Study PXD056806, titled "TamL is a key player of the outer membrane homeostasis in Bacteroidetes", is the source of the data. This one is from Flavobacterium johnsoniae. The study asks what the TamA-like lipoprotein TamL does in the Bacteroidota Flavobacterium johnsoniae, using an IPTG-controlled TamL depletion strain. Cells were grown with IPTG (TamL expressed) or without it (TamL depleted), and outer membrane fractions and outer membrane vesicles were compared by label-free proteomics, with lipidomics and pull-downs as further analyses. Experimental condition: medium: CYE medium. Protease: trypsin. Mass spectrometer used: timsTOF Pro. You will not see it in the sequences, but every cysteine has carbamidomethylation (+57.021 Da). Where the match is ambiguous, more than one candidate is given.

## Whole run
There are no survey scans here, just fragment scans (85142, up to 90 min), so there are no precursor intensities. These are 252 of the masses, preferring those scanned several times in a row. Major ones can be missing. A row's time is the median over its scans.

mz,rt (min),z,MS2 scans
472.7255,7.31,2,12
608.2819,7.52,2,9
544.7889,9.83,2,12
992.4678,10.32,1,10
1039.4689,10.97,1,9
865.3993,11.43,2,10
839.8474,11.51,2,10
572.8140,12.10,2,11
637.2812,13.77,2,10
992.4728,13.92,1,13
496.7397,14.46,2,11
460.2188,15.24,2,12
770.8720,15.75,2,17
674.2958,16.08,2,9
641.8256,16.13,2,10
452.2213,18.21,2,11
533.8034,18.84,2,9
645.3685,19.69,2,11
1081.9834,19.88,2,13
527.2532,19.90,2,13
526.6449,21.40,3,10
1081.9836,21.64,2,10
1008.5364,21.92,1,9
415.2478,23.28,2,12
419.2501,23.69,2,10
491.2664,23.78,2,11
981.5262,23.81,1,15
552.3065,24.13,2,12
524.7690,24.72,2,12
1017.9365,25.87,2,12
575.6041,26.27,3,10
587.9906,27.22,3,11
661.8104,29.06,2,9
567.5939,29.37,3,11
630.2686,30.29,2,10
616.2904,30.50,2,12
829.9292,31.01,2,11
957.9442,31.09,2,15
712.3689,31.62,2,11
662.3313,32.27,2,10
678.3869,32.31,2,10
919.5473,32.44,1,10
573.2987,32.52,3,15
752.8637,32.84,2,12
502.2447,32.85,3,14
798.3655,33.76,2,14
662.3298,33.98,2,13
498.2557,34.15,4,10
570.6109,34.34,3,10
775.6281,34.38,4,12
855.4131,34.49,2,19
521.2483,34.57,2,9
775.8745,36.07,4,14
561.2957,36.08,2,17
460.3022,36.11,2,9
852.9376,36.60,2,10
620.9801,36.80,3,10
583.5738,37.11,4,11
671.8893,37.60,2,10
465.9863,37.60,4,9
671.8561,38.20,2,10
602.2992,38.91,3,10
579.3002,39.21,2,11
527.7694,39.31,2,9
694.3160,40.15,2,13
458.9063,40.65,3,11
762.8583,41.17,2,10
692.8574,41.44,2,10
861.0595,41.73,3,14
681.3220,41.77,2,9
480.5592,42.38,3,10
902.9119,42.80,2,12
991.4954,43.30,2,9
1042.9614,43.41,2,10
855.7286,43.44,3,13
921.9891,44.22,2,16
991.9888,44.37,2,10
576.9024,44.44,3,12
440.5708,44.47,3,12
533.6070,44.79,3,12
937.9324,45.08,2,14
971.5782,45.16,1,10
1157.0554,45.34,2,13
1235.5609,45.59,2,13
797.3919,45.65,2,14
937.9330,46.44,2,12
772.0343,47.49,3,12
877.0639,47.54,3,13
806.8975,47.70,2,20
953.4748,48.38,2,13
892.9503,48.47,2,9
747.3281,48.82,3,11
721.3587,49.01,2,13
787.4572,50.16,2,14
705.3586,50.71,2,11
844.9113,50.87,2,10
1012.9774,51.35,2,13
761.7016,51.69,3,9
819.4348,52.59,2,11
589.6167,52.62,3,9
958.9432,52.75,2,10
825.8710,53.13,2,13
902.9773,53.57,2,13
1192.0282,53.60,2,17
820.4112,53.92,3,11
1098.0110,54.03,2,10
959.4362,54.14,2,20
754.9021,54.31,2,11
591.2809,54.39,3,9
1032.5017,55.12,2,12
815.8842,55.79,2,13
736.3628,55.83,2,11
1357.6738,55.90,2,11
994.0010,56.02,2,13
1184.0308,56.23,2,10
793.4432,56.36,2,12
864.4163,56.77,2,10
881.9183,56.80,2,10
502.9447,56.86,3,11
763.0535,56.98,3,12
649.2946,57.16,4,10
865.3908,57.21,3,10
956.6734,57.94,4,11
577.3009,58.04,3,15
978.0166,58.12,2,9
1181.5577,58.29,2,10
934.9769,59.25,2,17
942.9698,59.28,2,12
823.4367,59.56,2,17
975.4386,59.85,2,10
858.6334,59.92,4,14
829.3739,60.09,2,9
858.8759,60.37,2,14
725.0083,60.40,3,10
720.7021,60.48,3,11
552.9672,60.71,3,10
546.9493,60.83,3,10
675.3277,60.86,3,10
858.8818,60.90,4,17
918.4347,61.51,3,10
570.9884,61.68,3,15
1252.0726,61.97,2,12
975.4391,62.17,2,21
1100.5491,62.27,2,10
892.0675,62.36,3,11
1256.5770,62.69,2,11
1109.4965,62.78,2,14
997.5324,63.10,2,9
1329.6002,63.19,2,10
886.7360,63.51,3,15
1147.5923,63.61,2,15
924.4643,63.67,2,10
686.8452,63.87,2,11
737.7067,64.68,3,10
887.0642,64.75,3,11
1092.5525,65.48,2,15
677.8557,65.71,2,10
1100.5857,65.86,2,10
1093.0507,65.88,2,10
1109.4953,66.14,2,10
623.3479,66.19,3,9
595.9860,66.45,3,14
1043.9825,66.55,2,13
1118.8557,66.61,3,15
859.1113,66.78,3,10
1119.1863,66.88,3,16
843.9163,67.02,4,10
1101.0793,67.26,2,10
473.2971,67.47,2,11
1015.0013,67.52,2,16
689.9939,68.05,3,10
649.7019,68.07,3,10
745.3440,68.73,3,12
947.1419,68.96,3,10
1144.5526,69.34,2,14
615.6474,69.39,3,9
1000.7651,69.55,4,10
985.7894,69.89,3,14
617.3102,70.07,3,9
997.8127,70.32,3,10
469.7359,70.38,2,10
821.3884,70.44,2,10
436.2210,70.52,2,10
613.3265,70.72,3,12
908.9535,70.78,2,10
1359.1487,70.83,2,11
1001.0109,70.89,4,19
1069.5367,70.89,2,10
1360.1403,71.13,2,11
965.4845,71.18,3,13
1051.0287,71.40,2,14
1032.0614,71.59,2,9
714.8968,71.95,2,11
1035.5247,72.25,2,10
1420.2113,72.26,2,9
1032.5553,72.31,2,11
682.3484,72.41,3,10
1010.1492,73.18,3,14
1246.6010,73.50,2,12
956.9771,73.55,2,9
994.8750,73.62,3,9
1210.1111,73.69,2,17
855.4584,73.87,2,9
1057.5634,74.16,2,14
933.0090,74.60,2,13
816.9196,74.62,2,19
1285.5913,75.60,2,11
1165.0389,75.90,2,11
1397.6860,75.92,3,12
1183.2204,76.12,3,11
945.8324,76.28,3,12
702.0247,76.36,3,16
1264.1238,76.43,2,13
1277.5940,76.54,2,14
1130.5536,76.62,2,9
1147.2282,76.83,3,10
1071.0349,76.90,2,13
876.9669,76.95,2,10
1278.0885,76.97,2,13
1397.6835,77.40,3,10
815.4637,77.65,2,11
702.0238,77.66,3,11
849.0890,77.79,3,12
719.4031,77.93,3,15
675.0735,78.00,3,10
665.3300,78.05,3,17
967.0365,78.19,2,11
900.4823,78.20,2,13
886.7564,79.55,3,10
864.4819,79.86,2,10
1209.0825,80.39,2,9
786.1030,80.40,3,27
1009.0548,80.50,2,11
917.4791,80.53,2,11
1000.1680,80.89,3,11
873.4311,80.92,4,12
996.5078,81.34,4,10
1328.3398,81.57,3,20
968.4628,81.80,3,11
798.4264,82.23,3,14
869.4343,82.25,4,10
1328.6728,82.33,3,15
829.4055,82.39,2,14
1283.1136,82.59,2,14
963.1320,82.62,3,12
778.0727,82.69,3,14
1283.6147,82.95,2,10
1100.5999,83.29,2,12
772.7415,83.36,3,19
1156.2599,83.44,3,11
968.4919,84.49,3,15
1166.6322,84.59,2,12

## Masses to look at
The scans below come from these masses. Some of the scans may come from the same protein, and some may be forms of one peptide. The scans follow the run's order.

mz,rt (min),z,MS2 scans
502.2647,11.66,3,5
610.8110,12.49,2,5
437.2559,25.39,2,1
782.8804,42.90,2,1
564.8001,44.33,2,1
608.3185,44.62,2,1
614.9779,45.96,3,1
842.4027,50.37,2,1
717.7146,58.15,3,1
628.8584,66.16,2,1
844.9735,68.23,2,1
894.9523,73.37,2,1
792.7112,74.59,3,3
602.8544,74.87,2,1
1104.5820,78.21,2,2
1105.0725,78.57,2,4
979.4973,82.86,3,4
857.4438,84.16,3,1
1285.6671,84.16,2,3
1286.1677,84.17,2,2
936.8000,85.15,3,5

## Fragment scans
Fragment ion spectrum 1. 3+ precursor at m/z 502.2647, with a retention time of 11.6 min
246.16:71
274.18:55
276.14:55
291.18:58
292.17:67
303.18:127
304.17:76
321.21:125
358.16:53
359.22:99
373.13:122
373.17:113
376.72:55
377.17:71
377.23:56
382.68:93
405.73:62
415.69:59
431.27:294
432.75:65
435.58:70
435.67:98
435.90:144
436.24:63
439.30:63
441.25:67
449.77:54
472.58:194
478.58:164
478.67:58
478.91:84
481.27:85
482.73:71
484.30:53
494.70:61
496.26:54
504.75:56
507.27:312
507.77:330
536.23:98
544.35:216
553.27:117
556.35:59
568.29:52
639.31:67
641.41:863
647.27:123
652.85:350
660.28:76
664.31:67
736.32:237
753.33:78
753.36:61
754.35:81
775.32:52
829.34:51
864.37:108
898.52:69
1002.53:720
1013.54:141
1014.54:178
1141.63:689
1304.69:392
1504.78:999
Fragment ions:
mz,ion
246.16,y2
292.17,int. YK
303.18,y3
321.21,y6²⁺
373.17,int. KDE
376.72,y7-NH3²⁺
431.27,y4
441.25,y8-NH3²⁺
478.58,y12³⁺
496.26,precursor-H2O³⁺
507.27,y9²⁺
536.23,int. EYKD
544.35,y5
641.41,y6
652.85,y11²⁺
736.32,b6
864.37,b7
898.52,y8
1013.54,y9
1014.54,y9 13C
1141.63,y10
1304.69,y11
1504.78,precursor
ID: AEYKDEQPLKGAR, probability 0.99
From: Adenosylhomocysteinase (ahcY, A5FJK3)

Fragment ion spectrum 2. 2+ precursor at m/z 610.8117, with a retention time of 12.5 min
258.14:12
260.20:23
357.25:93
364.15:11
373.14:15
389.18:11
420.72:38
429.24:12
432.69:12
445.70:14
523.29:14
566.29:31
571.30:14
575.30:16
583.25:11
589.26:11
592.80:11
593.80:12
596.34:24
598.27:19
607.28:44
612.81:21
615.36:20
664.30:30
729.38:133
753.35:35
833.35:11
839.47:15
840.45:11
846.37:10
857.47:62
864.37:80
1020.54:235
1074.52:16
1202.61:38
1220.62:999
Against scan 1, the neutral mass is about 284.16 Da lighter. Shared peaks include that scan's b7. Shifted by that mass: that scan's y5 to 260.20 (y2 here), y6 to 357.25 (y3 here), y9 to 729.38 (y6 here), y10 to 857.47 (y7 here), y11 to 1020.54 (y8 here).
Fragment ions:
mz,ion
260.20,y2
357.25,y3
364.15,b3
373.14,int. DEQ
420.72,y7-NH3²⁺
429.24,y7²⁺
432.69,b7²⁺
566.29,y9-H2O²⁺
575.30,y9²⁺
589.26,b5-H2O
596.34,y5-H2O
607.28,b5
729.38,y6
839.47,y7-H2O
840.45,y7-NH3
846.37,b7-H2O
857.47,y7
864.37,b7
1020.54,y8
1074.52,b9
1220.62,precursor
ID: AEYKDEQPLK, probability 0.99
From: Adenosylhomocysteinase (ahcY, A5FJK3)

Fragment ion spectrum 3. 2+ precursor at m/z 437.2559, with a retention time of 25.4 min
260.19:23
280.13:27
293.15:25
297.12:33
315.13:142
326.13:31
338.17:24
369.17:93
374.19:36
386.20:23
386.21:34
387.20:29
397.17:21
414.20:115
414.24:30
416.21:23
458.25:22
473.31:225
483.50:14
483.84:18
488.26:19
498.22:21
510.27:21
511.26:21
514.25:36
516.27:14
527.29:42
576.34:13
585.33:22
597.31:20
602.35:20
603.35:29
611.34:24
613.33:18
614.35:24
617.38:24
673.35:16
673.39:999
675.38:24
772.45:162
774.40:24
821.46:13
Fragment ions:
mz,ion
260.19,y2
297.12,int. AEN-H2O
315.13,int. AEN
414.20,int. VAEN
473.31,y4
498.22,b5-NH3
585.33,y5-NH3
602.35,y5
673.39,y6
772.45,y7
ID: TVAENVLK, probability 0.99
From: Malate dehydrogenase (mdh, A5FHP3)

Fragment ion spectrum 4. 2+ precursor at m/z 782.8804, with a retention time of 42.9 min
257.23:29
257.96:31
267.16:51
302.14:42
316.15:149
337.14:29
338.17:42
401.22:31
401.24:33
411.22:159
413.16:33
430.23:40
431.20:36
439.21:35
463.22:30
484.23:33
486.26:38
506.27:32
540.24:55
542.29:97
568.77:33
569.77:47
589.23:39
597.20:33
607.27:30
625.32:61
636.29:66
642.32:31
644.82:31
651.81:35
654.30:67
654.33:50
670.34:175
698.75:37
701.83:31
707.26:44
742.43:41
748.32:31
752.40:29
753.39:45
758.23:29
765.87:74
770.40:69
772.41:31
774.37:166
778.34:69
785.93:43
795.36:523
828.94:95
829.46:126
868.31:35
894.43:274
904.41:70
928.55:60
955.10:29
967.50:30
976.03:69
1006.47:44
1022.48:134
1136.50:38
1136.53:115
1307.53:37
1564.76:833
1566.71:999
Fragment ions:
mz,ion
316.15,b3
411.22,b4-H2O
439.21,y8-NH3²⁺
568.77,y10²⁺
607.27,y5-NH3
625.32,y11²⁺
654.30,b6-NH3
752.40,b7-H2O
753.39,b7-NH3
770.40,b7
774.37,precursor-NH3²⁺
778.34,y7-NH3
795.36,y7
894.43,y8
1022.48,y9
1136.53,y10
1564.76,precursor
ID: LDSLNQVGNNESFK, probability 0.90
From: ApeA N-terminal domain-containing protein (Fjoh_3533, A5FE29)

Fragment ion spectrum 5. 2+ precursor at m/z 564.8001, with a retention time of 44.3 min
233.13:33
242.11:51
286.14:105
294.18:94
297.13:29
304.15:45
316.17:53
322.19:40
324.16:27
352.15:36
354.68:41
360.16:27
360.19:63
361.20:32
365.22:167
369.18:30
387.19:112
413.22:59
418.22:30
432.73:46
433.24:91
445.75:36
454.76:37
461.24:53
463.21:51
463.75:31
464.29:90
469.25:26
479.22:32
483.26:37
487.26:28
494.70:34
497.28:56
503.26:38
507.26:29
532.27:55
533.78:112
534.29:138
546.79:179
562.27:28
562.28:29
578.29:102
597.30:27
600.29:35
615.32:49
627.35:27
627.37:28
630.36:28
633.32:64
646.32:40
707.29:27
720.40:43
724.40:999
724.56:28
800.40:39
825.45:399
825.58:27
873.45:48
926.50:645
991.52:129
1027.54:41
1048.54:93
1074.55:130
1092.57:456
Fragment ions:
mz,ion
286.14,b3-H2O
294.18,y2
304.15,b3
360.19,int. PYV
365.22,y3
387.19,b4-H2O
413.22,y7²⁺
463.21,int. TTPY
463.75,y8²⁺
464.29,y4
578.29,int. PYVAF
627.35,y5
724.40,y6
825.45,y7
926.50,y8
1027.54,y9
ID: TTTTPYVAFK, probability 0.99
From: Adenosylhomocysteinase (ahcY, A5FJK3)

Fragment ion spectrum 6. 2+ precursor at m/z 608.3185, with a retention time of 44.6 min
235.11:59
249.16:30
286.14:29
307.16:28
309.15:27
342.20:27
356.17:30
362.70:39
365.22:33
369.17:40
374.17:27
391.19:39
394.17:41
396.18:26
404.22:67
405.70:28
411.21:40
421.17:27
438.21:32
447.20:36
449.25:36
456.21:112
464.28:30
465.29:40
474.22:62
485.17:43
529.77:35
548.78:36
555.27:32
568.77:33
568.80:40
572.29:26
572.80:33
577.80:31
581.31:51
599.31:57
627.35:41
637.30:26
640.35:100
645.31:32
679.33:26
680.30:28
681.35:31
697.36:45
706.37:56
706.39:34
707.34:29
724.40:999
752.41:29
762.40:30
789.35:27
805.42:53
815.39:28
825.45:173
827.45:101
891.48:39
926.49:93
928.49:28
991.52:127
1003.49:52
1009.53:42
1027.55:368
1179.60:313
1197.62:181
Compared with scan 5, this peptide measures about 87.04 Da heavier. The peaks in common include scan 5's y4, y5, y6, y7, y8 and y9.
Fragment ions:
mz,ion
362.70,y6²⁺
404.22,y7-H2O²⁺
464.28,y4
474.22,b5-H2O
599.31,precursor-H2O²⁺
627.35,y5
724.40,y6
825.45,y7
926.49,y8
1009.53,y9-H2O
1027.55,y9
ID: STTTTPYVAFK, probability 0.99
From: Adenosylhomocysteinase (ahcY, A5FJK3)

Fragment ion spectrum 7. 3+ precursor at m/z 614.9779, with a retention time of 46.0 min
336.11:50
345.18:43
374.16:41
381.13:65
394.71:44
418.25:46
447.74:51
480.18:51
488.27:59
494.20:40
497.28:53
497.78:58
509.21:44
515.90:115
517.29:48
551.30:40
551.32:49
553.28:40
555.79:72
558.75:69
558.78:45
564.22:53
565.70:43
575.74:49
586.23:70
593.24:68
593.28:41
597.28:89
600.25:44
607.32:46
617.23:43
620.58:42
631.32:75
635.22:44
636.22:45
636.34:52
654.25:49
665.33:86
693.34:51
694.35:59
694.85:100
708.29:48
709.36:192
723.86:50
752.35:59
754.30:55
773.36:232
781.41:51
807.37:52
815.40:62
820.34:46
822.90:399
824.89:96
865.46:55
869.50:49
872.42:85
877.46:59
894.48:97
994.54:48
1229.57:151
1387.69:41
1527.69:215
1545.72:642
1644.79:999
Fragment ions:
mz,ion
381.13,int. CGY
447.74,y9²⁺
488.27,y10-H2O²⁺
497.28,y10²⁺
551.30,y5
558.78,b11-H2O²⁺
693.34,y14²⁺
709.36,y7
752.35,b16-H2O²⁺
773.36,y15²⁺
822.90,y16²⁺
872.42,y17²⁺
877.46,y9-NH3
894.48,y9
1527.69,y15-H2O
1545.72,y15
1644.79,y16
ID: VVVCGYGDVGKGTAASFR, probability 0.90
From: Adenosylhomocysteinase (ahcY, A5FJK3)

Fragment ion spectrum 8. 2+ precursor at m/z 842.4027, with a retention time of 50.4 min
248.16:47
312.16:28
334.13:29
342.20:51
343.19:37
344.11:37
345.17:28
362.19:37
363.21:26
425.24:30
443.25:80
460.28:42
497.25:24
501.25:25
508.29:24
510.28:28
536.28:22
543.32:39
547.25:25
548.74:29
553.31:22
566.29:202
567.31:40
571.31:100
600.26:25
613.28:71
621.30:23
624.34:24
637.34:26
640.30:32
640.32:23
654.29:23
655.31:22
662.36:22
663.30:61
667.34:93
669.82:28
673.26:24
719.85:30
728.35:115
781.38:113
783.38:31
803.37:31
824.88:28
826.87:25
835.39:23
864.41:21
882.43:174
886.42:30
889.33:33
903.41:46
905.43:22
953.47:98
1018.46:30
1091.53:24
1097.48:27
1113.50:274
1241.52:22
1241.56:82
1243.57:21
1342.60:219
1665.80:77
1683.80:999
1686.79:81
Fragment ions:
mz,ion
248.16,y2
342.20,b3
345.17,y3-NH3
425.24,b4-H2O
443.25,b4
548.74,y10-NH3²⁺
553.31,b5-H2O
566.29,y5
571.31,b5
663.30,y12-NH3²⁺
667.34,y6
719.85,y13-NH3²⁺
728.35,y13²⁺
781.38,y7
864.41,y8-H2O
882.43,y8
903.41,b8
953.47,y9
1113.50,y10
1241.56,y11
1342.60,y12
1683.80,precursor
ID: LDITQCATNTGFNTK, probability 0.99
From: Malate dehydrogenase (mdh, A5FHP3)

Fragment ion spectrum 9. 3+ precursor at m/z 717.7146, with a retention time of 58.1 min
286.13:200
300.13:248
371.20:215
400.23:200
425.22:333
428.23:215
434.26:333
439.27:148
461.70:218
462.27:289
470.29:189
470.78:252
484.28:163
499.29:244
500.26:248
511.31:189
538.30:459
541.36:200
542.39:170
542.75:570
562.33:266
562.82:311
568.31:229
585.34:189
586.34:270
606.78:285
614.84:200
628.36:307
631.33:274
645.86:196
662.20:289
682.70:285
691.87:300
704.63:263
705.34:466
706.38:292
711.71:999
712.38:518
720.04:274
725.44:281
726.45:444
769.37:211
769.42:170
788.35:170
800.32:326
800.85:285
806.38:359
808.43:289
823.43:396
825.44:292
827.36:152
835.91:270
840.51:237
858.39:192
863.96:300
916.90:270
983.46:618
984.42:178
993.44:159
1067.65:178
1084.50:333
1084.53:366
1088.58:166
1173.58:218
Fragment ions:
mz,ion
300.13,int. GAGN
425.22,y3
470.29,b10²⁺
538.30,y4
541.36,b5
542.75,y9²⁺
606.78,y11²⁺
691.87,b15-NH3²⁺
711.71,precursor-H2O³⁺
726.45,b8
823.43,y7
840.51,b9
863.96,b18²⁺
983.46,y8
1084.50,y9
ID: KVTIVGAGNVGATCADVISYR, probability 0.90
From: Malate dehydrogenase (mdh, A5FHP3)

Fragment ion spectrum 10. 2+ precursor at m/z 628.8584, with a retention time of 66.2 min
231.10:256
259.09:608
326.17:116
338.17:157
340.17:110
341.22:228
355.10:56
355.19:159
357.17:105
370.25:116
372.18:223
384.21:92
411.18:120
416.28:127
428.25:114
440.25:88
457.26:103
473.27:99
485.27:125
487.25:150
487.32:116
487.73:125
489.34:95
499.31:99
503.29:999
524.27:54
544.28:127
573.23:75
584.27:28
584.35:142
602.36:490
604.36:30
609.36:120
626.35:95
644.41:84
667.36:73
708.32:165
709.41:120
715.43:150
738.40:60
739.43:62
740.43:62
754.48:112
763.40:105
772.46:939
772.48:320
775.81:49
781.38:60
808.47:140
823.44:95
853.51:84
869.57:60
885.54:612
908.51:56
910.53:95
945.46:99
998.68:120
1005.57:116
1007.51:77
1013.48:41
Fragment ions:
mz,ion
231.10,a2
259.09,b2
341.22,int. AGIV
372.18,b3
416.28,y4
487.32,y5
524.27,b5-H2O
602.36,y6
715.43,y7
772.46,y8
885.54,y9
ID: EELIGIN(+0.98)AGIVK, probability 0.99
From: Malate dehydrogenase (mdh, A5FHP3)

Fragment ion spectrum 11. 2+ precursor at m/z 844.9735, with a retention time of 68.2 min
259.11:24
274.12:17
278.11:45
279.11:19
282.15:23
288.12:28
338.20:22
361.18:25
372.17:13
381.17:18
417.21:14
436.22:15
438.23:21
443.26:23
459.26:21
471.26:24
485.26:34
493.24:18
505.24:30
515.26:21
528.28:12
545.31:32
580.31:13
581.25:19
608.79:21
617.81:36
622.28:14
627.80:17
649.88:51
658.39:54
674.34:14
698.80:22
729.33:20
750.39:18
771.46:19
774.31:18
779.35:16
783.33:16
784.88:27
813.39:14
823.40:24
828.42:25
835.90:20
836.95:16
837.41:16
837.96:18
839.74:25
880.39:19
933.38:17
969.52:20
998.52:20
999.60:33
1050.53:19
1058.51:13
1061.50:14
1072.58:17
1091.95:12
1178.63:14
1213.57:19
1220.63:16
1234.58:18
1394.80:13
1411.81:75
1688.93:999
Fragment ions:
mz,ion
278.11,b2
361.18,y3
505.24,b4
528.28,y5-NH3
545.31,y5
649.88,y12²⁺
658.39,y6
771.46,y7
999.60,y9
1394.80,y13-NH3
1411.81,y13
1688.93,precursor
ID: YNINGKDIIILAEGR, probability 0.99
From: Adenosylhomocysteinase (ahcY, A5FJK3)

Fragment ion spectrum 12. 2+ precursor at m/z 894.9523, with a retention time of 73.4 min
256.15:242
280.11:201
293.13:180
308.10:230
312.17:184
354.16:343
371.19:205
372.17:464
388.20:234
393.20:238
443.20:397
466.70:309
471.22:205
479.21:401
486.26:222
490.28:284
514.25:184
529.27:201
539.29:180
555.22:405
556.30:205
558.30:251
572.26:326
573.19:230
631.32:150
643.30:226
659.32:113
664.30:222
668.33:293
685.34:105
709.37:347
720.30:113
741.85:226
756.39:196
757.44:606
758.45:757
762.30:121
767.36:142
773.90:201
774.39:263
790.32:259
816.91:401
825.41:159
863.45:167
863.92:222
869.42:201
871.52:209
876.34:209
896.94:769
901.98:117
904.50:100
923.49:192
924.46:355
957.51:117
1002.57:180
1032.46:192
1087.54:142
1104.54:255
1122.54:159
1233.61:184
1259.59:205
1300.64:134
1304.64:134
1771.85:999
Fragment ions:
mz,ion
354.16,b3-H2O
372.17,b3
490.28,y4
556.30,b5
685.34,b6
709.37,y13²⁺
756.39,b7
757.44,y7
773.90,y14²⁺
1032.46,b9
1087.54,y10-NH3
1104.54,y10
1233.61,y11
1304.64,y12
ID: EIELAEAEM(+15.99)PGLMALR, probability 0.99
From: Adenosylhomocysteinase (ahcY, A5FJK3)

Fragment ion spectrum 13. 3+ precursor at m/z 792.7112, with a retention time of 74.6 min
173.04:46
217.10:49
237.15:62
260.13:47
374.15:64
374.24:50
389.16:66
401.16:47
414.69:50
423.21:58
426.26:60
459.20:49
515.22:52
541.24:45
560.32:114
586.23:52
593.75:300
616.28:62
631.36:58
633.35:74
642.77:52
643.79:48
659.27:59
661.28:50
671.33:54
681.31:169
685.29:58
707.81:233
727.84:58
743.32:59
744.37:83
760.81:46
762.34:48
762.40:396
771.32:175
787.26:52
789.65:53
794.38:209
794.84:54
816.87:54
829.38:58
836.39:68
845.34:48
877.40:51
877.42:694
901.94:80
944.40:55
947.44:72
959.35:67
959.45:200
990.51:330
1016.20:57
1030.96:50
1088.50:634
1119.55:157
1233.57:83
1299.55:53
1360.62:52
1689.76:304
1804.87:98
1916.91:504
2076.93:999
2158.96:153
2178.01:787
Fragment ions:
mz,ion
374.15,int. VCN
374.24,y3
389.16,int. MAW
560.32,y4
631.36,y5
685.29,b12-NH3²⁺
744.37,b7
762.40,y6
816.87,y13²⁺
836.39,y14-H2O²⁺
877.42,y7
901.94,y15²⁺
990.51,y8
1088.50,y18²⁺
1119.55,y9
1233.57,y10
1689.76,y14
1916.91,y16
2076.93,y17
2158.96,y18-NH3
ID: TVVCNIGHFDNEIDMAWLNK, probability 0.99
From: Adenosylhomocysteinase (ahcY, A5FJK3)

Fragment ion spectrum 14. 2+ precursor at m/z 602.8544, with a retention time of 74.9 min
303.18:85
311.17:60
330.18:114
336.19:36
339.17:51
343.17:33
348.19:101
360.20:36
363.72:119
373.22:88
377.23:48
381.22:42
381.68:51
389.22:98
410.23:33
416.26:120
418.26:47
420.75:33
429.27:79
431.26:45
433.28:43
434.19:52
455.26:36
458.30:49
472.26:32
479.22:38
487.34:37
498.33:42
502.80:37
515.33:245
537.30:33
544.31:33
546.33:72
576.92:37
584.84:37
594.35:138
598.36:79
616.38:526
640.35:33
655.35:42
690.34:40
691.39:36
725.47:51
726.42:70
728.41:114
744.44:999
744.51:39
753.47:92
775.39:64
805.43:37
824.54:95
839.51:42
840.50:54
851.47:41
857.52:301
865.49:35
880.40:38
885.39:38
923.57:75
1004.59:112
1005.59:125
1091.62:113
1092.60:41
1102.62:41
Fragment ions:
mz,ion
303.18,y2
330.18,b3-H2O
348.19,b3
363.72,y6-H2O²⁺
389.22,int. FLQ
416.26,y3
420.75,y7-NH3²⁺
429.27,y7²⁺
502.80,y8²⁺
515.33,y4
537.30,y9-H2O²⁺
598.36,y5-H2O
616.38,y5
726.42,y6-H2O
744.44,y6
839.51,y7-H2O
840.50,y7-NH3
857.52,y7
1004.59,y8
1005.59,y8 13C
1091.62,y9
ID: ISFLQTVLQR, probability 0.99
From: Anti-sigma factor (SAMN05444388_115104, A0A1M6TEW0)

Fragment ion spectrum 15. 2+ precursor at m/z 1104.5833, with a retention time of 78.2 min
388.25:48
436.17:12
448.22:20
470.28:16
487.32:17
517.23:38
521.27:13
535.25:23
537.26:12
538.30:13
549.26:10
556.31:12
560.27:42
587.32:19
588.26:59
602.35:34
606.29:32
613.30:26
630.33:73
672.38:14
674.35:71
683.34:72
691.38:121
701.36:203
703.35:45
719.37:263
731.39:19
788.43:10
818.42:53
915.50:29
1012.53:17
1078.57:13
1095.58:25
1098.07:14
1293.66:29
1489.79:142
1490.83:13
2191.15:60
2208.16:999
Fragment ions:
mz,ion
388.25,y3
487.32,y4
521.27,a5
549.26,b5
602.35,y5
606.29,b6
672.38,int. PVSQFL
691.38,a7
701.36,b7-H2O
719.37,b7
731.39,y6
818.42,y7
915.50,b9
1012.53,y18²⁺
1078.57,y9
1095.58,precursor-H2O²⁺
1293.66,y11
1489.79,y13
2208.16,precursor
ID: LASYNGIPVSQFLSEDVLQK, probability 0.99
From: Malate dehydrogenase (mdh, A5FHP3)

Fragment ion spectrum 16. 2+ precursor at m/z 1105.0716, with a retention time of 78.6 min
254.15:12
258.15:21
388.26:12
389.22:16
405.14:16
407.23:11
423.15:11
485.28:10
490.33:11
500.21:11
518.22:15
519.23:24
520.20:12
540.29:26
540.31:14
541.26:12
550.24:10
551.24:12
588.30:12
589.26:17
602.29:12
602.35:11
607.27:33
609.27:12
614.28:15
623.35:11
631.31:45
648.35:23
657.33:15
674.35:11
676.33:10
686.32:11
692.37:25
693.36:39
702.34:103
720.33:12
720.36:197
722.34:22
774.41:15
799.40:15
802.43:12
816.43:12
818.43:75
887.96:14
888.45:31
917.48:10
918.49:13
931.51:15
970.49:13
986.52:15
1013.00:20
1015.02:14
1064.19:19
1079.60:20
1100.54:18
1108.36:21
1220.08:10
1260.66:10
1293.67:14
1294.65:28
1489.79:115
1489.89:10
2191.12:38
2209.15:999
Compared with scan 15, the neutral mass is about 0.98 Da heavier. Recurring here: that scan's y3, y5, y7, y11 and y13. Moved by the same mass, divided by the ion's charge: scan 15's b5 to 550.24, b6 to 607.27, b7 to 720.36, y18²⁺ to 1013.00.
Fragment ions:
mz,ion
254.15,b3-H2O
258.15,y2-NH3
388.26,y3
389.22,int. QFL
423.15,int. SYN(+0.98)G
550.24,b5
589.26,b6-H2O
602.35,y5
607.27,b6
702.34,b7-H2O
720.36,b7
799.40,b8-H2O
818.43,y7
887.96,y16²⁺
931.51,y8
1013.00,y18²⁺
1293.67,y11
1489.79,y13
2209.15,precursor
ID: LASYN(+0.98)GIPVSQFLSEDVLQK, probability 0.98
From: Malate dehydrogenase (mdh, A5FHP3)

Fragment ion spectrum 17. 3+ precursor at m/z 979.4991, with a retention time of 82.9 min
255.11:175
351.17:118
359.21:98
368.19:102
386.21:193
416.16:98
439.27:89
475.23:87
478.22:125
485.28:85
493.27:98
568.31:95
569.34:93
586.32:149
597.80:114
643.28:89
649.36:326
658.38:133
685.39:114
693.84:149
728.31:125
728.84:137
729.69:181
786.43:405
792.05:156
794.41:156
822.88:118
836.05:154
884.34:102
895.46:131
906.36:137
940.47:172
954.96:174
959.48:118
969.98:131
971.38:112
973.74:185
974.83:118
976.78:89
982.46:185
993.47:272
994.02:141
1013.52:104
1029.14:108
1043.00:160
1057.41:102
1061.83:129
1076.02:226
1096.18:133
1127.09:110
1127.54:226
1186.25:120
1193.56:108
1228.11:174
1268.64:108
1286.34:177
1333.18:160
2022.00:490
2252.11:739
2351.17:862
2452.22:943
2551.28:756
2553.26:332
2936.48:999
Fragment ions:
mz,ion
255.11,b4-H2O
368.19,b5-H2O
386.21,b5
485.28,b6
568.31,b7-H2O
586.32,b7
649.36,y5-NH3
685.39,b8
786.43,b9
954.96,y17²⁺
1076.02,y19²⁺
2022.00,y18
2252.11,y20
2351.17,y21
2452.22,y22
2551.28,y23
2936.48,precursor
ID: GAGSIVTVTEIDPICALQAAMDGYEVKK, probability 0.90
From: Adenosylhomocysteinase (ahcY, A5FJK3)

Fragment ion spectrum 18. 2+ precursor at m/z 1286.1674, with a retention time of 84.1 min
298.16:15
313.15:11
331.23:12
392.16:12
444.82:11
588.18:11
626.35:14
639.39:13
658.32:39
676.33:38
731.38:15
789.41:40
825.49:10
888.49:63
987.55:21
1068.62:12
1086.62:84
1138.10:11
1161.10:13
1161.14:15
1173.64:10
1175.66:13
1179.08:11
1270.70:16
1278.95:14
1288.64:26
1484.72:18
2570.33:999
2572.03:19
Fragment ions:
mz,ion
313.15,int. PNT
331.23,y3
658.32,b6-H2O
676.33,b6
789.41,b7
888.49,b8
987.55,b9
1068.62,b10-H2O
1086.62,b10
1173.64,b11
1484.72,y13
2570.33,precursor
ID: YSPNTIIVVVSNPMDTMTYLALK isolated at M+1, probability 0.90
From: Malate dehydrogenase (mdh, A5FHP3)

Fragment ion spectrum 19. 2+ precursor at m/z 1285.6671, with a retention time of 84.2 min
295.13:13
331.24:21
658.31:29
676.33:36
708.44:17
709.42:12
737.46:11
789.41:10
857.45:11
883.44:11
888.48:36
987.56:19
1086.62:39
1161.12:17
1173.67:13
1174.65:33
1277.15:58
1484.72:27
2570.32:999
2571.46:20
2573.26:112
Fragment ions:
mz,ion
331.24,y3
658.31,b6-H2O
676.33,b6
708.44,y6
789.41,b7
888.48,b8
987.56,b9
1086.62,b10
1173.67,b11
1277.15,precursor-NH3²⁺
1484.72,y13
2570.32,precursor
ID: YSPNTIIVVVSNPMDTMTYLALK, probability 0.90
From: Malate dehydrogenase (mdh, A5FHP3)

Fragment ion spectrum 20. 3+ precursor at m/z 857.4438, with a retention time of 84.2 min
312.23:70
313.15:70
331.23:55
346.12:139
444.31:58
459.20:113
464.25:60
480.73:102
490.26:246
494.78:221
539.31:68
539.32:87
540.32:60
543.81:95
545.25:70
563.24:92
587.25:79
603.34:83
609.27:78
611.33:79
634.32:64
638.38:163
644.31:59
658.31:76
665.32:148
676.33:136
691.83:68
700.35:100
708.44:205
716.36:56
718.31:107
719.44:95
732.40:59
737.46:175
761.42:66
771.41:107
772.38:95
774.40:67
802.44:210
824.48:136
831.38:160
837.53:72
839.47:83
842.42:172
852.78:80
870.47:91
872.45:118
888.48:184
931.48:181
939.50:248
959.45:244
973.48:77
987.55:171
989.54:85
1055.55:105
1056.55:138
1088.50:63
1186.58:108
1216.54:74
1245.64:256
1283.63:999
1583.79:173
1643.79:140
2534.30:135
Same neutral mass as scan 19, at another charge and at about the same time. Shared peaks include scan 19's b6, b8, b9, y3 and y6.
Fragment ions:
mz,ion
312.23,int. IVV
313.15,int. PNT
331.23,y3
444.31,y4
563.24,b5
638.38,int. PNTIIV
658.31,b6-H2O
676.33,b6
708.44,y6
771.41,b7-H2O
772.38,b7-NH3
839.47,y7
870.47,b8-H2O
888.48,b8
939.50,y17-NH3²⁺
987.55,b9
1055.55,y9
1056.55,y9 13C
1186.58,y10
1283.63,y11
1583.79,y14
ID: YSPNTIIVVVSNPMDTMTYLALK, probability 0.99
From: Malate dehydrogenase (mdh, A5FHP3)

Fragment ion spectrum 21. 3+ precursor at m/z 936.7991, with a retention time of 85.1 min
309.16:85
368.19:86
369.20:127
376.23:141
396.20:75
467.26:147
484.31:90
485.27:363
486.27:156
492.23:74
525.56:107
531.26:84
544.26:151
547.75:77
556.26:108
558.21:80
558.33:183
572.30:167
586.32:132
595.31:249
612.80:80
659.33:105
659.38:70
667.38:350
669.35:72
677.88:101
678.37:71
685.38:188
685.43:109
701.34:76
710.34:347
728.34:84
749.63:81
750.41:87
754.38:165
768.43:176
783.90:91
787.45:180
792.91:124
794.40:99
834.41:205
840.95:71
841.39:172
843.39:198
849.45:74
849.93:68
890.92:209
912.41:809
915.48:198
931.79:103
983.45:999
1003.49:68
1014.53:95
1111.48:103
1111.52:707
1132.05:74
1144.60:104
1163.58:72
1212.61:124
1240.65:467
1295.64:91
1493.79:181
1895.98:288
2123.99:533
Relative to scan 17, the neutral mass is about 128.10 Da lighter. Shared peaks include scan 17's b6, b7 and b8. Shifted by that mass, divided by the ion's charge: that scan's y17²⁺ to 890.92 (y16²⁺ here), y20 to 2123.99 (y19 here).
Fragment ions:
mz,ion
368.19,b5-H2O
467.26,b6-H2O
485.27,b6
492.23,y9²⁺
547.75,y10-NH3²⁺
556.26,y10²⁺
558.33,a7
586.32,b7
595.31,y5
612.80,y11²⁺
667.38,b8-H2O
685.38,b8
710.34,y6
728.34,y13²⁺
768.43,b9-H2O
841.39,y7
890.92,y16²⁺
912.41,y8
915.48,b10
983.45,y9
1111.52,y10
1240.65,b13
1295.64,y12
2123.99,y19
ID: GAGSIVTVTEIDPICALQAAMDGYEVK, probability 0.99
From: Adenosylhomocysteinase (ahcY, A5FJK3)

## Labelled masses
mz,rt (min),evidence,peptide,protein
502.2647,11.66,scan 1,AEYKDEQPLKGAR,ahcY
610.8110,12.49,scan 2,AEYKDEQPLK,ahcY
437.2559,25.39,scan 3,TVAENVLK,mdh
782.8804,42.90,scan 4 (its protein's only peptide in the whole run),LDSLNQVGNNESFK,ApeA N-terminal domain-containing protein (A5FE29) (rests on one peptide)
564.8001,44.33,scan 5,TTTTPYVAFK,ahcY
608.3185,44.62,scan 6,STTTTPYVAFK,ahcY
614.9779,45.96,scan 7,VVVCGYGDVGKGTAASFR,ahcY
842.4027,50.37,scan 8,LDITQCATNTGFNTK,mdh
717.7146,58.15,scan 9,KVTIVGAGNVGATCADVISYR,mdh
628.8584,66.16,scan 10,EELIGIN(+0.98)AGIVK,mdh
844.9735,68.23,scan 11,YNINGKDIIILAEGR,ahcY
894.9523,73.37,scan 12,EIELAEAEM(+15.99)PGLMALR,ahcY
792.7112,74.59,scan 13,TVVCNIGHFDNEIDMAWLNK,ahcY
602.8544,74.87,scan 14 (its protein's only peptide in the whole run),ISFLQTVLQR,Anti-sigma factor (A0A1M6TEW0) (rests on one peptide)
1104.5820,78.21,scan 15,LASYNGIPVSQFLSEDVLQK,mdh
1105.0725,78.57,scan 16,LASYN(+0.98)GIPVSQFLSEDVLQK,mdh
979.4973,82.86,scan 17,GAGSIVTVTEIDPICALQAAMDGYEVKK,ahcY
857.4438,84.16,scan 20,YSPNTIIVVVSNPMDTMTYLALK,mdh
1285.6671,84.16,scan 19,YSPNTIIVVVSNPMDTMTYLALK,mdh
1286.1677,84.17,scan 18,YSPNTIIVVVSNPMDTMTYLALK isolated at M+1,mdh
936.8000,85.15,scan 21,GAGSIVTVTEIDPICALQAAMDGYEVK,ahcY

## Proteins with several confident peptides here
- Scans 1, 2, 5, 6, 7, 11, 12, 13, 17 and 21: 10 peptides of Adenosylhomocysteinase (ahcY, A5FJK3). These scans cover residues 2-12, 25-53, 222-267, 300-319 and 335-349 of its 438 residues.
- Scans 3, 8, 9, 10, 15, 16, 18, 19 and 20: 6 peptides of Malate dehydrogenase (mdh, A5FHP3). These scans cover residues 2-22, 43-57, 89-131 and 186-205 of its 311 residues.